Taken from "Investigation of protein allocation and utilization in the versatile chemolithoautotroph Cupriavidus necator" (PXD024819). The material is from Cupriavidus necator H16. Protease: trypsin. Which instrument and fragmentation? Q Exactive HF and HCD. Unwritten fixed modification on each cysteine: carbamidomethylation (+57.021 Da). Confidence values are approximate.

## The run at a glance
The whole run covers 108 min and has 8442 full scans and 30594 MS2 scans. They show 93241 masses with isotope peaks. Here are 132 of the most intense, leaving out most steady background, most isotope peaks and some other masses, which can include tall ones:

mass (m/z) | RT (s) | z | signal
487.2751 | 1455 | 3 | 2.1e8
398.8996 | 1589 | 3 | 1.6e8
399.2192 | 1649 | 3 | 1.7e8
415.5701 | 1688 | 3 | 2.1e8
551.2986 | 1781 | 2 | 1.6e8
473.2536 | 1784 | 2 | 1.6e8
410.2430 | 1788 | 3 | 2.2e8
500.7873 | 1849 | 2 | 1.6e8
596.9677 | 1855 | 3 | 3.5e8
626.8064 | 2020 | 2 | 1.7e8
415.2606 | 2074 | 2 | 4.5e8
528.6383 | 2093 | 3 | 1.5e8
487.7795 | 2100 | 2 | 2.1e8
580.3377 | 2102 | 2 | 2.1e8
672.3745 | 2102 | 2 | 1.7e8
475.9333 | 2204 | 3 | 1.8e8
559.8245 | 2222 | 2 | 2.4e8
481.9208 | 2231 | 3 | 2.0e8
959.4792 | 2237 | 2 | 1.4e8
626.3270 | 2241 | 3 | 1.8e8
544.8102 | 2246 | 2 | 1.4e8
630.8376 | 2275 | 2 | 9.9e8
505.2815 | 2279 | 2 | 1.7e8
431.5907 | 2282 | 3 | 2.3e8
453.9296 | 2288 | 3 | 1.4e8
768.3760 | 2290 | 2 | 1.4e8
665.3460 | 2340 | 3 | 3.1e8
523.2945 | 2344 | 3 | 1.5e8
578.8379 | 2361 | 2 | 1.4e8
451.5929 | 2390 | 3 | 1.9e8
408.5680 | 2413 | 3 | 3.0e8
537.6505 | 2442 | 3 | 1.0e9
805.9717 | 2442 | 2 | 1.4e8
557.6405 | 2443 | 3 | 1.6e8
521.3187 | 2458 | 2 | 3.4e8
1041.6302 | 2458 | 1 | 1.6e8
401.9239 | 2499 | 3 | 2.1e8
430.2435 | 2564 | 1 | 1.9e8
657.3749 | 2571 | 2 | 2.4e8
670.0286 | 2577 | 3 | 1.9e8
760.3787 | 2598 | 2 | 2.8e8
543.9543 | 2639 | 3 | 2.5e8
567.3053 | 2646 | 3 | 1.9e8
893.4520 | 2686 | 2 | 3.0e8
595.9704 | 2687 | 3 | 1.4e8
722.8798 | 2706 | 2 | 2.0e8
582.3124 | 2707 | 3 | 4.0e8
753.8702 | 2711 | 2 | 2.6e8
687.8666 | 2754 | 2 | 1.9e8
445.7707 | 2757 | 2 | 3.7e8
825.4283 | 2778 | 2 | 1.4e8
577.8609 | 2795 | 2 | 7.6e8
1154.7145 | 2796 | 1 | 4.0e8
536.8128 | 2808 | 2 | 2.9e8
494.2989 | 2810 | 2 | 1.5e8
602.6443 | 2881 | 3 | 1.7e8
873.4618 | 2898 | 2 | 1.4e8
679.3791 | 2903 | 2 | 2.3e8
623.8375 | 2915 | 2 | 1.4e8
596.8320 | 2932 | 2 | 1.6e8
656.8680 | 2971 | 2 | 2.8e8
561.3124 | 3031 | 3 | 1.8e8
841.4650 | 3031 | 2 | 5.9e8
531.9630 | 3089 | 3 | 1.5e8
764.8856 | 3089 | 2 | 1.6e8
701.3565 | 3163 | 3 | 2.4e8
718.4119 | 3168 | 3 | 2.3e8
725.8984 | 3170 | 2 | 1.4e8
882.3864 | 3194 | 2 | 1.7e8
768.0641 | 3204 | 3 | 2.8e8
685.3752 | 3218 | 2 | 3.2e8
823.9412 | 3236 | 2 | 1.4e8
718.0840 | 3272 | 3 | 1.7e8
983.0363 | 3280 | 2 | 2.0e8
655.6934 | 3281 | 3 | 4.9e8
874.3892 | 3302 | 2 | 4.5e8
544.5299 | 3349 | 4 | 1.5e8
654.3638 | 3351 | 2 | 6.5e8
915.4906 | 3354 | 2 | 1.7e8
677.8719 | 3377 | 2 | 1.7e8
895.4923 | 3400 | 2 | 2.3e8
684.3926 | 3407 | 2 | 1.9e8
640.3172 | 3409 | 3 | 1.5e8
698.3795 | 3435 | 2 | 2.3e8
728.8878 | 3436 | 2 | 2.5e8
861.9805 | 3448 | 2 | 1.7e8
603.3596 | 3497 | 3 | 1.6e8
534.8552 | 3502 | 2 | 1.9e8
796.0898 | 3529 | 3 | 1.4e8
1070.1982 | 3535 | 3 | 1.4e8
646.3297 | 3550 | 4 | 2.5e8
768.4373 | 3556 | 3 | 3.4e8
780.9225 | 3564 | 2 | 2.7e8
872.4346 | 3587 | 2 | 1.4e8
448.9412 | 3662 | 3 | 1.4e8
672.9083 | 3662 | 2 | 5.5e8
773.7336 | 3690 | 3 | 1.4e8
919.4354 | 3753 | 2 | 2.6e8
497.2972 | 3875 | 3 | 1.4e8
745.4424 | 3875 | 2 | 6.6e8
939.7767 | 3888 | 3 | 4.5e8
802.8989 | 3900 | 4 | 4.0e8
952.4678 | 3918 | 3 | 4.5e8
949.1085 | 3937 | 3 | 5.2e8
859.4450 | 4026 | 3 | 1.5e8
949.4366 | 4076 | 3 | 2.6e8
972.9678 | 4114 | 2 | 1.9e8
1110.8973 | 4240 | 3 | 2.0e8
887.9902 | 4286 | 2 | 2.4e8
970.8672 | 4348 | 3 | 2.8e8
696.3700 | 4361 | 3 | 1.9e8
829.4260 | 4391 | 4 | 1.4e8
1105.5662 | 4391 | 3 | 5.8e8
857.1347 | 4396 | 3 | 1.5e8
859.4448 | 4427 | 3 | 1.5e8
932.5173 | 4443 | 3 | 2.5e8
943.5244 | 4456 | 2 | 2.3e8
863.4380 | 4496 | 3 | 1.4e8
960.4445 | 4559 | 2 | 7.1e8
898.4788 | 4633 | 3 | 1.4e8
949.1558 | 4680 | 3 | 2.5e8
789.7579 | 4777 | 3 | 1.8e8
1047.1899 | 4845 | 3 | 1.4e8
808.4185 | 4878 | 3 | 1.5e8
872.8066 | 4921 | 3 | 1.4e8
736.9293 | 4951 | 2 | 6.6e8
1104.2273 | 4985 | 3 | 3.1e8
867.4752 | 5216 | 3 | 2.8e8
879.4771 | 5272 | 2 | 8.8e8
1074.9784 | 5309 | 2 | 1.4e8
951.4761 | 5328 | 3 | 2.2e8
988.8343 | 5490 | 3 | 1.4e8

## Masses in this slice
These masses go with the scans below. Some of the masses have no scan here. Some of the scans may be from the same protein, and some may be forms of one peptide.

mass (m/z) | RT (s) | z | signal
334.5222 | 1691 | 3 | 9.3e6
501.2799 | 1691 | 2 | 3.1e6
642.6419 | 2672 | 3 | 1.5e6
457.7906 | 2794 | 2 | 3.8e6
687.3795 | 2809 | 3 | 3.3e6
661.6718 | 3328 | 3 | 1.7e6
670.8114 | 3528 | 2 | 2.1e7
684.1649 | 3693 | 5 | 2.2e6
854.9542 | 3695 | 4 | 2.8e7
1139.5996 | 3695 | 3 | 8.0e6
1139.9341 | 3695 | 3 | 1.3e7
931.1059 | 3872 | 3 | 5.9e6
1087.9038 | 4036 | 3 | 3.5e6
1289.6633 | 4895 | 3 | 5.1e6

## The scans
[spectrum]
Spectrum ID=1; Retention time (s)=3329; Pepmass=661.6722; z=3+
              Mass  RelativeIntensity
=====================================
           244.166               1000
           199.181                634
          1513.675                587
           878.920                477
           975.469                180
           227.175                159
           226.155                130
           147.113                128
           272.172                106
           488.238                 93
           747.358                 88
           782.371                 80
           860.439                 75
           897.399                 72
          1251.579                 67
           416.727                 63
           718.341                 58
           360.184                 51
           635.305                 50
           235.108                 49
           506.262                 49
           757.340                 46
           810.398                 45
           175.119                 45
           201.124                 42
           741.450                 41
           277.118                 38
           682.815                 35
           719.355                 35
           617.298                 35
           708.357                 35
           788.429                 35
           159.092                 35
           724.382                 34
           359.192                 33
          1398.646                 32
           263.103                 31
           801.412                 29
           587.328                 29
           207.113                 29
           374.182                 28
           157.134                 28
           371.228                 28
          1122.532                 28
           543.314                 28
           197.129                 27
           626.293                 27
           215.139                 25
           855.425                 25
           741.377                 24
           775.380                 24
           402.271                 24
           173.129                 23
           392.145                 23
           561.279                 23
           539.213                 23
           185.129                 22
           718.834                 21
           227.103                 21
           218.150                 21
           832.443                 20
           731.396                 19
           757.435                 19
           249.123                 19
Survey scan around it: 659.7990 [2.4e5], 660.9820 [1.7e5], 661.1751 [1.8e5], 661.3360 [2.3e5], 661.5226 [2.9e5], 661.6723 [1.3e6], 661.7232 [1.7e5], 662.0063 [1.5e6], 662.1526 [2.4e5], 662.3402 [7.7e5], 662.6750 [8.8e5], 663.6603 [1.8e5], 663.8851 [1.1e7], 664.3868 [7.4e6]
Fragment matches: y1 +K at 147.113; y2 +P at 244.166; y3 +D at 359.192; y4 +F at 506.262; y5 +E at 635.305; y6 +F at 782.371; y7 +D at 897.399; y14²⁺ at 878.920; b2 +II at 227.175; y2-H2O at 226.155; y5-H2O at 617.298; a2 at 199.181; int. DF-CO at 235.108; int. FE-CO at 249.123; int. DF at 263.103; int. FE at 277.118; int. DFE at 392.145; int. DFEF at 539.213; int. PYRGS at 561.279; int. PYRGSW at 747.358; imm. W at 159.092
Sequence: IIPYRGSWLDFEFDPK
Estimated confidence: 0.99
Close rivals: -

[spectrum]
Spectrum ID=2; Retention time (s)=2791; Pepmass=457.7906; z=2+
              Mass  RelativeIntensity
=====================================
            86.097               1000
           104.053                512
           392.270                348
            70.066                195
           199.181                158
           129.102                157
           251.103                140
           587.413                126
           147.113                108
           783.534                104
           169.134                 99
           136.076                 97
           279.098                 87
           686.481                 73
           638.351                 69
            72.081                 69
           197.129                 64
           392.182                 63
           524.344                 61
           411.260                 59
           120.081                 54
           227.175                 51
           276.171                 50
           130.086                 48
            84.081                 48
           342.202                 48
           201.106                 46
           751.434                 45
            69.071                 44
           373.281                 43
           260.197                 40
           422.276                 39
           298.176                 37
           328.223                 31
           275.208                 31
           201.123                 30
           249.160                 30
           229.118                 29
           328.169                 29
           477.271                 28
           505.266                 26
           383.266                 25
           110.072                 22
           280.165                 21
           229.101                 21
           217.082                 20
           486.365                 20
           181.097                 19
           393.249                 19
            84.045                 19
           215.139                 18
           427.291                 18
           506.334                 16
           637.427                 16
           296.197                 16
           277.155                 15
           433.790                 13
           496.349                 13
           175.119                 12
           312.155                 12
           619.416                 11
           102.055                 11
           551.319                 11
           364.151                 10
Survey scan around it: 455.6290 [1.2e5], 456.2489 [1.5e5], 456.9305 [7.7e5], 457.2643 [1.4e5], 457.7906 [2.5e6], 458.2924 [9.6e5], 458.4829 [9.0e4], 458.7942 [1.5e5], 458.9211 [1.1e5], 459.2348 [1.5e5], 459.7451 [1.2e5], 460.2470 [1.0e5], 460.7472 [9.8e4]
Fragment matches: y1 +K at 147.113; y2 +L at 260.197; y3 +L at 373.281; y4 +I at 486.365; y5 +T at 587.413; y6 +V at 686.481; y7 +P at 783.534; y7²⁺ at 392.270; b2 +MP at 229.101; b3 +V at 328.169; y1-H2O at 129.102; y1-NH3 at 130.086; y7-H2O²⁺ at 383.266; a2 at 201.106; int. PV-CO at 169.134; int. PV at 197.129; int. VT at 201.123; int. TI at 215.139; int. PVT-H2O at 280.165; int. PVT at 298.176; int. TIL at 328.223; int. PVTI at 411.260; int. VTIL at 427.291; int. PVTIL at 524.344; int. PVTILL at 637.427; imm. P at 70.066; imm. V at 72.081; imm. K-NH3 at 84.081; imm. L/I at 86.097; imm. M at 104.053
Sequence: MPVTILLK
Estimated confidence: 0.99
Close rivals: -
Likely co-fragmented peptide: IIDYIISEFKK, 3+, precursor 456.93. Ions: b2 at 227.175; y2 at 275.208; b3 at 342.202; y3 at 422.276; b4 at 505.266; y4 at 551.319; y5 at 638.351; y6 at 751.434

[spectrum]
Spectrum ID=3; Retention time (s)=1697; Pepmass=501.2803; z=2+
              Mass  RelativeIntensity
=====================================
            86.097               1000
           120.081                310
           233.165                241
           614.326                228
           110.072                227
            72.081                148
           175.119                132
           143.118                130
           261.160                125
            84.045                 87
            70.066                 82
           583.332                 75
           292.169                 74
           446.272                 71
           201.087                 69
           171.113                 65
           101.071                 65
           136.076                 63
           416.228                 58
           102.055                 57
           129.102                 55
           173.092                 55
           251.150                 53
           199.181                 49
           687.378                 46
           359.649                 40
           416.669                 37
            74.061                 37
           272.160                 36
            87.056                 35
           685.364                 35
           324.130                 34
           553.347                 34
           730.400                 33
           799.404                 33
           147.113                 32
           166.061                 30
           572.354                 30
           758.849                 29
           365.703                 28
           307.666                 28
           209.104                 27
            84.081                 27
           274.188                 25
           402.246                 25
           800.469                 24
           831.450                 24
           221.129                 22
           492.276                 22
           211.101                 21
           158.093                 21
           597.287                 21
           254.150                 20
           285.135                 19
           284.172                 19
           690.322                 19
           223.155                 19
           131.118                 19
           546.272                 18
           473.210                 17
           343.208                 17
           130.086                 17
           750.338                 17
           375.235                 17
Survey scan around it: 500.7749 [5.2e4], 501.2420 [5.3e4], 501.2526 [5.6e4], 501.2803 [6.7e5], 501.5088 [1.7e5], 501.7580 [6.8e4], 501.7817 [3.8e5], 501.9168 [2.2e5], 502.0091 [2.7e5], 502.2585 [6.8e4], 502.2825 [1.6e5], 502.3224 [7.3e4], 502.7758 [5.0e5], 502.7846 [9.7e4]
Fragment matches: y1 +R at 175.119; y4 +SAL at 446.272; y5 +H at 583.332; y5²⁺ at 292.169; y6 +F at 730.400; y6²⁺ at 365.703; y7 +T at 831.450; y7²⁺ at 416.228; b2 +GL at 171.113; b3 +T at 272.160; y1-NH3 at 158.093; b3-H2O at 254.150; a2 at 143.118; prec-H2O²⁺ at 492.276; int. FH at 285.135; imm. T at 74.061; imm. L/I at 86.097; imm. H at 110.072; imm. F at 120.081
Sequence: GLTFHSALR
Estimated confidence: 0.99
Close rivals: -

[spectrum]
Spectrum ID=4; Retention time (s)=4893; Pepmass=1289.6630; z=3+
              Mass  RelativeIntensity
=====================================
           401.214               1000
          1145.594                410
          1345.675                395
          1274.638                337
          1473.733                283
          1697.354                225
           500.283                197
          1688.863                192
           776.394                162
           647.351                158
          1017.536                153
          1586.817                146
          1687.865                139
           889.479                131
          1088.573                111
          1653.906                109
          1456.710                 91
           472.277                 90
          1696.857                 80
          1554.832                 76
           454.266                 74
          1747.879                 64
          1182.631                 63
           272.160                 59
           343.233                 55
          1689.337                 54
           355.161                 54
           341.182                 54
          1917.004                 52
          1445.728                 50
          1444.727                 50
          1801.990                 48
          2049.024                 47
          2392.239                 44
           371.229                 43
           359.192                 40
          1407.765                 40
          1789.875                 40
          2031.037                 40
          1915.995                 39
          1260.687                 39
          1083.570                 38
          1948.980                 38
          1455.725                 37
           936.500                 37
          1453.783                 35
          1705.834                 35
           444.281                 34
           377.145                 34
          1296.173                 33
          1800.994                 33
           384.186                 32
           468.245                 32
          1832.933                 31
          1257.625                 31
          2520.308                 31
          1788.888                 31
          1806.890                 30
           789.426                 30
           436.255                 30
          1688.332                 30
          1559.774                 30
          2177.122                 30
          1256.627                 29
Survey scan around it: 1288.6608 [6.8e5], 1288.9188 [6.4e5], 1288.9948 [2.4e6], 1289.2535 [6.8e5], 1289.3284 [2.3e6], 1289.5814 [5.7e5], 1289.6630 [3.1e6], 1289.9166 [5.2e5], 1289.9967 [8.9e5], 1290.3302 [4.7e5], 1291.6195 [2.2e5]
Fragment matches: y3 +PER at 401.214; y4 +V at 500.283; y5 +F at 647.351; y6 +E at 776.394; y7 +L at 889.479; y8 +Q at 1017.536; y9 +A at 1088.573; y10 +G at 1145.594; y11 +E at 1274.638; y12 +A at 1345.675; y13 +Q at 1473.733; y14 +L at 1586.817; y15 +T at 1687.865; y17 +NF at 1948.980; y29²⁺ at 1696.857; b4 at 371.229; b5 +T at 472.277; b12 at 1260.687; b13 +F at 1407.765; b14 +F at 1554.832; b15 +V at 1653.906; b17 +FD at 1915.995; b19 +NF at 2177.122; y3-NH3 at 384.186; y11-H2O at 1256.627; y13-H2O at 1455.725; y13-NH3 at 1456.710; y29-NH3²⁺ at 1688.332; b5-H2O at 454.266; a4 at 343.233; a5 at 444.281; int. GLT at 272.160; int. PEQ at 355.161; int. FDN at 377.145; int. PEQI at 468.245; y11-H2O+i at 1257.625; y15+i at 1688.863; y29²⁺+i at 1697.354; b17+i at 1917.004
Sequence: SIGLTPEQILAHFFVFDNFTLQAEGAQLEFVPER at M+3
Estimated confidence: 0.90
Close rivals: SIGLTPEQILAHFFVFDN[Deamidated]FTLQAEGAQLEFVPER at M+2, probability 0.10

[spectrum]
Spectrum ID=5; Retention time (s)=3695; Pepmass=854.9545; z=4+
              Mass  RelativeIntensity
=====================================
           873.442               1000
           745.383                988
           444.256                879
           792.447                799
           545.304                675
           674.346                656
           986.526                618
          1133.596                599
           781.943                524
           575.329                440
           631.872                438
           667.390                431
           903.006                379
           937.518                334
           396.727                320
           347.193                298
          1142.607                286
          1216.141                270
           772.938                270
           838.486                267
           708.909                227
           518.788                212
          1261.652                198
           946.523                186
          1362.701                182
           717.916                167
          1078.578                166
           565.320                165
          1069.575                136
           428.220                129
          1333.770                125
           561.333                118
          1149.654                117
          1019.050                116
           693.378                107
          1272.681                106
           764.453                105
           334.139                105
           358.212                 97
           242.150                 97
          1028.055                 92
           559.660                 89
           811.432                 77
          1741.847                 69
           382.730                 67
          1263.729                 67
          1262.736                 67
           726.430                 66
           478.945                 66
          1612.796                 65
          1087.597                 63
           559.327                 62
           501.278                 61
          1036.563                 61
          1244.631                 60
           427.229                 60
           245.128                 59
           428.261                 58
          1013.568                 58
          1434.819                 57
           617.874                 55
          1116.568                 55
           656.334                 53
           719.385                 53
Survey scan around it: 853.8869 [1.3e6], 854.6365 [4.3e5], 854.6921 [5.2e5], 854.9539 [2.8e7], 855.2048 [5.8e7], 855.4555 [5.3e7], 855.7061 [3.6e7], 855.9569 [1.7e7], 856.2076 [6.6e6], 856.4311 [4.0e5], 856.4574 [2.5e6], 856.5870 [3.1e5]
Fragment matches: y4 at 444.256; y5 +T at 545.304; y6 +E at 674.346; y7 +A at 745.383; y8 +Q at 873.442; y9 +L at 986.526; y10 +F at 1133.596; y11 +Q at 1261.652; y12 +T at 1362.701; y14 +SY at 1612.796; y15 +E at 1741.847; b4 at 428.261; b5 +H at 565.320; b6 +Q at 693.378; b6²⁺ at 347.193; b7 +V at 792.447; b7²⁺ at 396.727; b9 +PF at 1036.563; b9²⁺ at 518.788; b10 +L at 1149.654; b10²⁺ at 575.329; b11 +L at 1262.736; b11²⁺ at 631.872; b12 +A at 1333.770; b12²⁺ at 667.390; b13 +T at 1434.819; b13²⁺ at 717.916; b13³⁺ at 478.945; b14²⁺ +Q at 781.943; b15²⁺ +I at 838.486; b15³⁺ at 559.327; b16²⁺ +E at 903.006; b17²⁺ +S at 946.523; b18²⁺ +Y at 1028.055; b19²⁺ +T at 1078.578; b19³⁺ at 719.385; b20²⁺ +Q at 1142.607; b21²⁺ +F at 1216.141; b22²⁺ +L at 1272.681; y4-NH3 at 427.229; y6-H2O at 656.334; y8-H2O²⁺ at 428.220; y10-NH3 at 1116.568; y11-NH3 at 1244.631; b13-H2O²⁺ at 708.909; b14-H2O²⁺ at 772.938; b17-H2O²⁺ at 937.518; b18-H2O²⁺ at 1019.050; b19-H2O²⁺ at 1069.575; a7 at 764.453; int. QI at 242.150; int. PF at 245.128; int. PFL at 358.212; b15³⁺+i at 559.660; b11+i at 1263.729
Sequence: RATVHQVPFLLATQIESYTQFLQAETPTAR
Estimated confidence: 0.99
Close rivals: -

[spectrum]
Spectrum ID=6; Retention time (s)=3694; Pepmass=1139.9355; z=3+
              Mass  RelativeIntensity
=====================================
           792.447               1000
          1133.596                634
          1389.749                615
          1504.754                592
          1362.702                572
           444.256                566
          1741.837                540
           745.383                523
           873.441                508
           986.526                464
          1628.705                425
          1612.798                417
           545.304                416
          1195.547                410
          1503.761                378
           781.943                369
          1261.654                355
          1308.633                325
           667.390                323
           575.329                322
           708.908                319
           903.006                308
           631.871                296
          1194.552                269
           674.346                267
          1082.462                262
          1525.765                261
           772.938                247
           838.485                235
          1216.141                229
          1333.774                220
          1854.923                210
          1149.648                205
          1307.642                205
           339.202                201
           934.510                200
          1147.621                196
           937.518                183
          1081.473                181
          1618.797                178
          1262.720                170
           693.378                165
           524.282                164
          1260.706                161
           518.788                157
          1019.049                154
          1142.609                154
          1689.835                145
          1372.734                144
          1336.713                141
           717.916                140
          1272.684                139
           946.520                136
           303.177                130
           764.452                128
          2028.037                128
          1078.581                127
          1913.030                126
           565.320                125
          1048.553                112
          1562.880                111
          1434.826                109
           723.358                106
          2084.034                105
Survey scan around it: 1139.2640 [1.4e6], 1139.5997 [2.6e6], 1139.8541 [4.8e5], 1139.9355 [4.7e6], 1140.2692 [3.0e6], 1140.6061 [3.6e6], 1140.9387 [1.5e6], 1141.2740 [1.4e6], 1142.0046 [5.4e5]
Fragment matches: y4 at 444.256; y5 +T at 545.304; y6 +E at 674.346; y7 +A at 745.383; y8 +Q at 873.441; y9 +L at 986.526; y10 +F at 1133.596; y11 +Q at 1261.654; y12 +T at 1362.702; y13 +Y at 1525.765; y14 +S at 1612.798; y15 +E at 1741.837; y16 +I at 1854.923; y18 +TQ at 2084.034; b5 at 565.320; b6 +Q at 693.378; b7 +V at 792.447; b9²⁺ +PF at 518.788; b10 +L at 1149.648; b10²⁺ at 575.329; b11²⁺ +L at 631.871; b12 +A at 1333.774; b12²⁺ at 667.390; b13 +T at 1434.826; b13²⁺ at 717.916; b14 +Q at 1562.880; b14²⁺ at 781.943; b15²⁺ +I at 838.485; b16²⁺ +E at 903.006; b17²⁺ +S at 946.520; b19²⁺ +YT at 1078.581; b20²⁺ +Q at 1142.609; b21²⁺ +F at 1216.141; b22²⁺ +L at 1272.684; b23²⁺ +Q at 1336.713; b13-H2O²⁺ at 708.908; b14-H2O²⁺ at 772.938; b17-H2O²⁺ at 937.518; b18-H2O²⁺ at 1019.049; a7 at 764.452
Sequence: RATVHQVPFLLATQIESYTQFLQAETPTAR at M+1
Estimated confidence: 0.99
Close rivals: -

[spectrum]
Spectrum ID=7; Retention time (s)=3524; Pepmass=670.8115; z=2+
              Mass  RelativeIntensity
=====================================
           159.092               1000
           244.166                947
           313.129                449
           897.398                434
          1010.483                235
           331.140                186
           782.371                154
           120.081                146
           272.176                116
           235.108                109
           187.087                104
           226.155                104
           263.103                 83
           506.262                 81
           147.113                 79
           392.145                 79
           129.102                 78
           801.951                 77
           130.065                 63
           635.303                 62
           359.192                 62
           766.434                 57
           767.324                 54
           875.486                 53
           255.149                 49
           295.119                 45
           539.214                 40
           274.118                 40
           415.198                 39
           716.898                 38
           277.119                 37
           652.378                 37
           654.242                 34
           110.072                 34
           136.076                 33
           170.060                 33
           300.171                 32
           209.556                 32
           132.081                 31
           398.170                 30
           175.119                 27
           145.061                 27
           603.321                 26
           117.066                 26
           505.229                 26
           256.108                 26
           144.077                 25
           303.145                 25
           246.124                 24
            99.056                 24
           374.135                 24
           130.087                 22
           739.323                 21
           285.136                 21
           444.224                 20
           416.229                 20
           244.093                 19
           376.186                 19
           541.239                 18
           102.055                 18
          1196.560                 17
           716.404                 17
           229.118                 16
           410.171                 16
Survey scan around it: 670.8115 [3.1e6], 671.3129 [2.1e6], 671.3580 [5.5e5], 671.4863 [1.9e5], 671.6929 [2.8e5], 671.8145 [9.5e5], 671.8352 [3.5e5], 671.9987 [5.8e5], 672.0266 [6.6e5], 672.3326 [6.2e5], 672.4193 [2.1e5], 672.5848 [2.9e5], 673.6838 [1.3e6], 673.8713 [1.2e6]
Against scan 1, the neutral mass is about 642.39 Da lighter. Shared peaks include that scan's y1, y2, y3, y4, y5, y6 and y7.
Fragment matches: y1 +K at 147.113; y2 +P at 244.166; y3 +D at 359.192; y4 +F at 506.262; y5 +E at 635.303; y6 +F at 782.371; y7 +D at 897.398; y8 +L at 1010.483; y9 +W at 1196.560; b2 +GS at 145.061; b3 +W at 331.140; b4 +L at 444.224; y1-H2O at 129.102; y1-NH3 at 130.087; y2-H2O at 226.155; b3-H2O at 313.129; b5-H2O at 541.239; a2 at 117.066; a3 at 303.145; a4 at 416.229; int. LD at 229.118; int. DF-CO at 235.108; int. SW-CO at 246.124; int. SW-H2O at 256.108; int. DF at 263.103; int. WL-CO at 272.176; int. SW at 274.118; int. FE at 277.119; int. WL at 300.171; int. DFE-H2O at 374.135; int. LDF at 376.186; int. DFE at 392.145; int. WLD at 415.198; int. LDFE at 505.229; int. DFEF at 539.214; imm. E at 102.055; imm. F at 120.081; imm. W at 159.092
Sequence: GSWLDFEFDPK
Estimated confidence: 0.99
Close rivals: -

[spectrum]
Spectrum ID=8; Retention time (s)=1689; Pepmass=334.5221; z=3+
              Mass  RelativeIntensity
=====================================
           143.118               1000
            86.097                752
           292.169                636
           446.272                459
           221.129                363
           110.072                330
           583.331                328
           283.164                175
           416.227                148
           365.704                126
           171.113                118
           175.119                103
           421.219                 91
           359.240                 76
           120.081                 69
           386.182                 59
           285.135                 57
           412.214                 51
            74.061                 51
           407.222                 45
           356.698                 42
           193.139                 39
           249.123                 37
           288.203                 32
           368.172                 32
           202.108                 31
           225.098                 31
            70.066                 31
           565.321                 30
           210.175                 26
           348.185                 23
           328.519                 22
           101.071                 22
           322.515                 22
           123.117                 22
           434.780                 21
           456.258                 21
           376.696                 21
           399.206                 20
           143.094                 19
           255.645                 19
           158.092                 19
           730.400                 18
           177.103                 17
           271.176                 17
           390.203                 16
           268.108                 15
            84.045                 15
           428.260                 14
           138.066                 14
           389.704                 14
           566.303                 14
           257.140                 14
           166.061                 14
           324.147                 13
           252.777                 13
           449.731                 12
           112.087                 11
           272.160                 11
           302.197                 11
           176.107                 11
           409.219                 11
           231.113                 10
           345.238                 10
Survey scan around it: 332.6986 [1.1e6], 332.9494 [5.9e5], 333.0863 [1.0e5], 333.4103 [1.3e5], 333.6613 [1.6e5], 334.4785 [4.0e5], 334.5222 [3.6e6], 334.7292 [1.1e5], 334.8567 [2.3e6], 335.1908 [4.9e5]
Same neutral mass as scan 3, at another charge and at about the same time. Shared peaks include scan 3's b3, y1, y4, y5, y5²⁺, y6, y6²⁺ and y7²⁺.
Fragment matches: y1 +R at 175.119; y2 +L at 288.203; y3 +A at 359.240; y4 +S at 446.272; y5 +H at 583.331; y5²⁺ at 292.169; y6 +F at 730.400; y6²⁺ at 365.704; y7²⁺ +T at 416.227; b2 +GL at 171.113; b3 +T at 272.160; y1-NH3 at 158.092; y2-NH3 at 271.176; y4-H2O at 428.260; y5-H2O at 565.321; y5-NH3 at 566.303; y5-H2O²⁺ at 283.164; y6-H2O²⁺ at 356.698; y7-H2O²⁺ at 407.222; a2 at 143.118; prec-H2O³⁺ at 328.519; int. TF-CO at 221.129; int. HS at 225.098; int. TF-H2O at 231.113; int. TF at 249.123; int. FH-CO at 257.140; int. FH at 285.135; int. TFH-H2O at 368.172; int. TFH at 386.182; int. HSAL at 409.219; imm. T at 74.061; imm. L/I at 86.097; imm. H at 110.072; imm. R-NH3 at 112.087; imm. F at 120.081
Sequence: GLTFHSALR
Estimated confidence: 0.99
Close rivals: -

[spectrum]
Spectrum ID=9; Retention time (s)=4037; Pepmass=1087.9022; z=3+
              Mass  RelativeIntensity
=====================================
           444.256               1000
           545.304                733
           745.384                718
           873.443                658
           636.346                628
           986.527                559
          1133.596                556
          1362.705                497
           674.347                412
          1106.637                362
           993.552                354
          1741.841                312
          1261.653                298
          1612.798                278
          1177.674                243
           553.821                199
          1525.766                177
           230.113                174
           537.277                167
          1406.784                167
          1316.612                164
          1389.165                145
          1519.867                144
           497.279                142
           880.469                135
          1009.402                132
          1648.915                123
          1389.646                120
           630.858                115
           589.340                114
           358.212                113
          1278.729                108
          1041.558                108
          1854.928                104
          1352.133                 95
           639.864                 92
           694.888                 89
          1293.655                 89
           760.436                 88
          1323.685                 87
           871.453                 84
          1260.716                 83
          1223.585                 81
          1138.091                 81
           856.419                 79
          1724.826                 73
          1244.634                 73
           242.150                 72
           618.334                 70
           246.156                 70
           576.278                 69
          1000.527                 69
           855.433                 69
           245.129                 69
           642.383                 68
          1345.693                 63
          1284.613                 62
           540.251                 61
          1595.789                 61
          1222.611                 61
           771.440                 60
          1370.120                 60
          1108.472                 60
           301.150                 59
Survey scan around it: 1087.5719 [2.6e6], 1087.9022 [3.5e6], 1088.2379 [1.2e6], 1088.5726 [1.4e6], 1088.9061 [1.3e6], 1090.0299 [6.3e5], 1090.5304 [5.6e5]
Fragment matches: y2 +AR at 246.156; y4 +PT at 444.256; y5 +T at 545.304; y6 +E at 674.347; y7 +A at 745.384; y8 +Q at 873.443; y9 +L at 986.527; y10 +F at 1133.596; y11 +Q at 1261.653; y12 +T at 1362.705; y13 +Y at 1525.766; y14 +S at 1612.798; y15 +E at 1741.841; y16 +I at 1854.928; b5 at 537.277; b6 +V at 636.346; b8 +PF at 880.469; b9 +L at 993.552; b9²⁺ at 497.279; b10 +L at 1106.637; b10²⁺ at 553.821; b11 +A at 1177.674; b11²⁺ at 589.340; b12 +T at 1278.729; b12²⁺ at 639.864; b13 +Q at 1406.784; b14 +I at 1519.867; b14²⁺ at 760.436; b15 +E at 1648.915; b18²⁺ +SYT at 1000.527; b20²⁺ +QF at 1138.091; y8-H2O at 855.433; y8-NH3 at 856.419; y11-NH3 at 1244.634; y15-NH3 at 1724.826; b6-H2O at 618.334; b12-H2O at 1260.716; b12-H2O²⁺ at 630.858; b13-H2O²⁺ at 694.888; int. TQ at 230.113; int. QI at 242.150; int. PF at 245.129; int. ATQ at 301.150; int. PFL at 358.212
Sequence: ATVHQVPFLLATQIESYTQFLQAETPTAR at M+1
Estimated confidence: 0.99
Close rivals: -

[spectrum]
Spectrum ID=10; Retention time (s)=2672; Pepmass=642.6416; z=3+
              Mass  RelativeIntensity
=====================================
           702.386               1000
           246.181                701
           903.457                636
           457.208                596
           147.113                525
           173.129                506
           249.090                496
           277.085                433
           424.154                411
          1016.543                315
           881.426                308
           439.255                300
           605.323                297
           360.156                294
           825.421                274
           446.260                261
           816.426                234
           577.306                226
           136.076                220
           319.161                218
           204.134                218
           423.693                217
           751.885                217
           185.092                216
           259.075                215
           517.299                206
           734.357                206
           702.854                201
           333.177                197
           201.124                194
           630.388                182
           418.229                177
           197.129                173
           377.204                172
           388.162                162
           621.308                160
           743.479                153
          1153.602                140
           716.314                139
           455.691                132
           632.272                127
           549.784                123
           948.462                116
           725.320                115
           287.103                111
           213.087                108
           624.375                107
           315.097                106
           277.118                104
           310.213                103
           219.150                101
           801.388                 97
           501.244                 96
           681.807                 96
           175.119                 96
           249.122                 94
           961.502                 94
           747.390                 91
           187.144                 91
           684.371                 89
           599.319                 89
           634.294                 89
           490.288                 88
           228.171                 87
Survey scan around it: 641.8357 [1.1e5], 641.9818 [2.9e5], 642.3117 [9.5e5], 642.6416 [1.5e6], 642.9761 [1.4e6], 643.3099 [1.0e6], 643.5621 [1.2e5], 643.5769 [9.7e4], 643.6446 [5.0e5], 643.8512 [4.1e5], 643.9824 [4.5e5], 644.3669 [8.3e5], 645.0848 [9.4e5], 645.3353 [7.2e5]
Fragment matches: y1 +K at 147.113; y2 +V at 246.181; y6 at 702.386; y7 +N at 816.426; y8 +S at 903.457; y9 +L at 1016.543; y10 +H at 1153.602; y10²⁺ at 577.306; y13²⁺ +VSY at 751.885; y14²⁺ +F at 825.421; b2 +M[Oxidation]E at 277.085; b3 +F at 424.154; b7²⁺ at 455.691; y2-H2O at 228.171; y6-H2O at 684.371; y15-NH3²⁺ at 881.426; b2-CH4SO at 213.087; b2-H2O at 259.075; b3-CH4SO at 360.156; a2 at 249.090; prec-CH4SO³⁺ at 621.308; int. LS-CO at 173.129; int. LS at 201.124; int. EF-CO at 249.122; int. EF at 277.118; int. SYH at 388.162; int. PPFD at 457.208; int. SYHL at 501.244; imm. Y at 136.076
Sequence: M[Oxidation]EFVSYHLSNPPFDVK
Estimated confidence: 0.99
Close rivals: -

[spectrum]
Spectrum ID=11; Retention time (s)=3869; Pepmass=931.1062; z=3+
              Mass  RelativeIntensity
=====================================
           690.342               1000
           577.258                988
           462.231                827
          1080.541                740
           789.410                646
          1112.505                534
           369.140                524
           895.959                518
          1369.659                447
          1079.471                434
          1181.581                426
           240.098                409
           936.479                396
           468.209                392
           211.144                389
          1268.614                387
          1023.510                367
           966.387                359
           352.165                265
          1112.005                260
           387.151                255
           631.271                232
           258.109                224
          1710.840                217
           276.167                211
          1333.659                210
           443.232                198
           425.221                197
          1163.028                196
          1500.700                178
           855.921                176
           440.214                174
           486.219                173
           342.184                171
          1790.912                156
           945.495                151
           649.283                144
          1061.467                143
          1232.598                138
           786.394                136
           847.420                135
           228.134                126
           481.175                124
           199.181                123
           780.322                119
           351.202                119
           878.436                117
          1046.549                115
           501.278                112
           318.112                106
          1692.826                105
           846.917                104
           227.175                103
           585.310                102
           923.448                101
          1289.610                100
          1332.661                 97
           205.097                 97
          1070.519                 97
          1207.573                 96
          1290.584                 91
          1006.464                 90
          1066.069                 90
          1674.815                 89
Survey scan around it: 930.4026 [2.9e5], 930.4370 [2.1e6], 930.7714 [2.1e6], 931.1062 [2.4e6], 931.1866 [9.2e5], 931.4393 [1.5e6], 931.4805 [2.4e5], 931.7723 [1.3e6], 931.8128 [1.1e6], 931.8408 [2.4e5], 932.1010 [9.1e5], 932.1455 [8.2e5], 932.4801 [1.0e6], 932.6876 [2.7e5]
Fragment matches: y4 at 462.231; y5 +N[Deamidated] at 577.258; y6 +I at 690.342; y7 +V at 789.410; y8 +F at 936.479; y9 +S at 1023.510; y10 +G at 1080.541; y11 +T at 1181.581; y12 +S at 1268.614; y13 +T at 1369.659; y14 +M at 1500.700; y16 +PL at 1710.840; y16²⁺ at 855.921; b2 +EQ at 258.109; b3 +E at 387.151; b4 +V at 486.219; b5 +Y at 649.283; b6 +M at 780.322; b8 +GE at 966.387; b9 +I at 1079.471; b11 +PL at 1289.610; y16-H2O at 1692.826; y16-H2O²⁺ at 846.917; b2-H2O at 240.098; b3-H2O at 369.140; b4-H2O at 468.209; b5-H2O at 631.271; b9-H2O at 1061.467; int. IP at 211.144; int. MGE at 318.112; int. PLM at 342.184; int. PLMT at 443.232; int. YMGE at 481.175; y16-H2O²⁺+i at 847.420
Sequence: EQEVYMGEIPLMTSTGSFVIN[Deamidated]GTER at M+2
Estimated confidence: 0.90
Close rivals: -

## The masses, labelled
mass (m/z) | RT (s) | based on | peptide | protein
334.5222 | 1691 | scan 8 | GLTFHSALR | rpoB
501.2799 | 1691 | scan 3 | GLTFHSALR | rpoB
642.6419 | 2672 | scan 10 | M[Oxidation]EFVSYHLSNPPFDVK | rpoB
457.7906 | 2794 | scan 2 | MPVTILLK | rpoB
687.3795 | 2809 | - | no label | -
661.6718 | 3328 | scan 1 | IIPYRGSWLDFEFDPK | rpoB
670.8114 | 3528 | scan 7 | GSWLDFEFDPK | rpoB
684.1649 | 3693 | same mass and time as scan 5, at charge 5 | RATVHQVPFLLATQIESYTQFLQAETPTAR | rpoB
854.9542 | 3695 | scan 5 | RATVHQVPFLLATQIESYTQFLQAETPTAR | rpoB
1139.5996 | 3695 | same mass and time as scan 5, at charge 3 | RATVHQVPFLLATQIESYTQFLQAETPTAR | rpoB
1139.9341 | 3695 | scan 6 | RATVHQVPFLLATQIESYTQFLQAETPTAR at M+1 | rpoB
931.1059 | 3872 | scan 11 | EQEVYMGEIPLMTSTGSFVIN[Deamidated]GTER at M+2 | rpoB
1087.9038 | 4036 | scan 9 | ATVHQVPFLLATQIESYTQFLQAETPTAR at M+1 | rpoB
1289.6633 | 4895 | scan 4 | SIGLTPEQILAHFFVFDNFTLQAEGAQLEFVPER at M+3 | rpoB

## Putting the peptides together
- Scans 1, 2, 3, 4, 5, 6, 7, 8, 9, 10 and 11: 9 peptides of DNA-directed RNA polymerase subunit beta (rpoB, Q0K606). These scans cover residues 18-47, 72-87, 93-101, 122-146, 179-194 and 207-248 of its 1368 residues.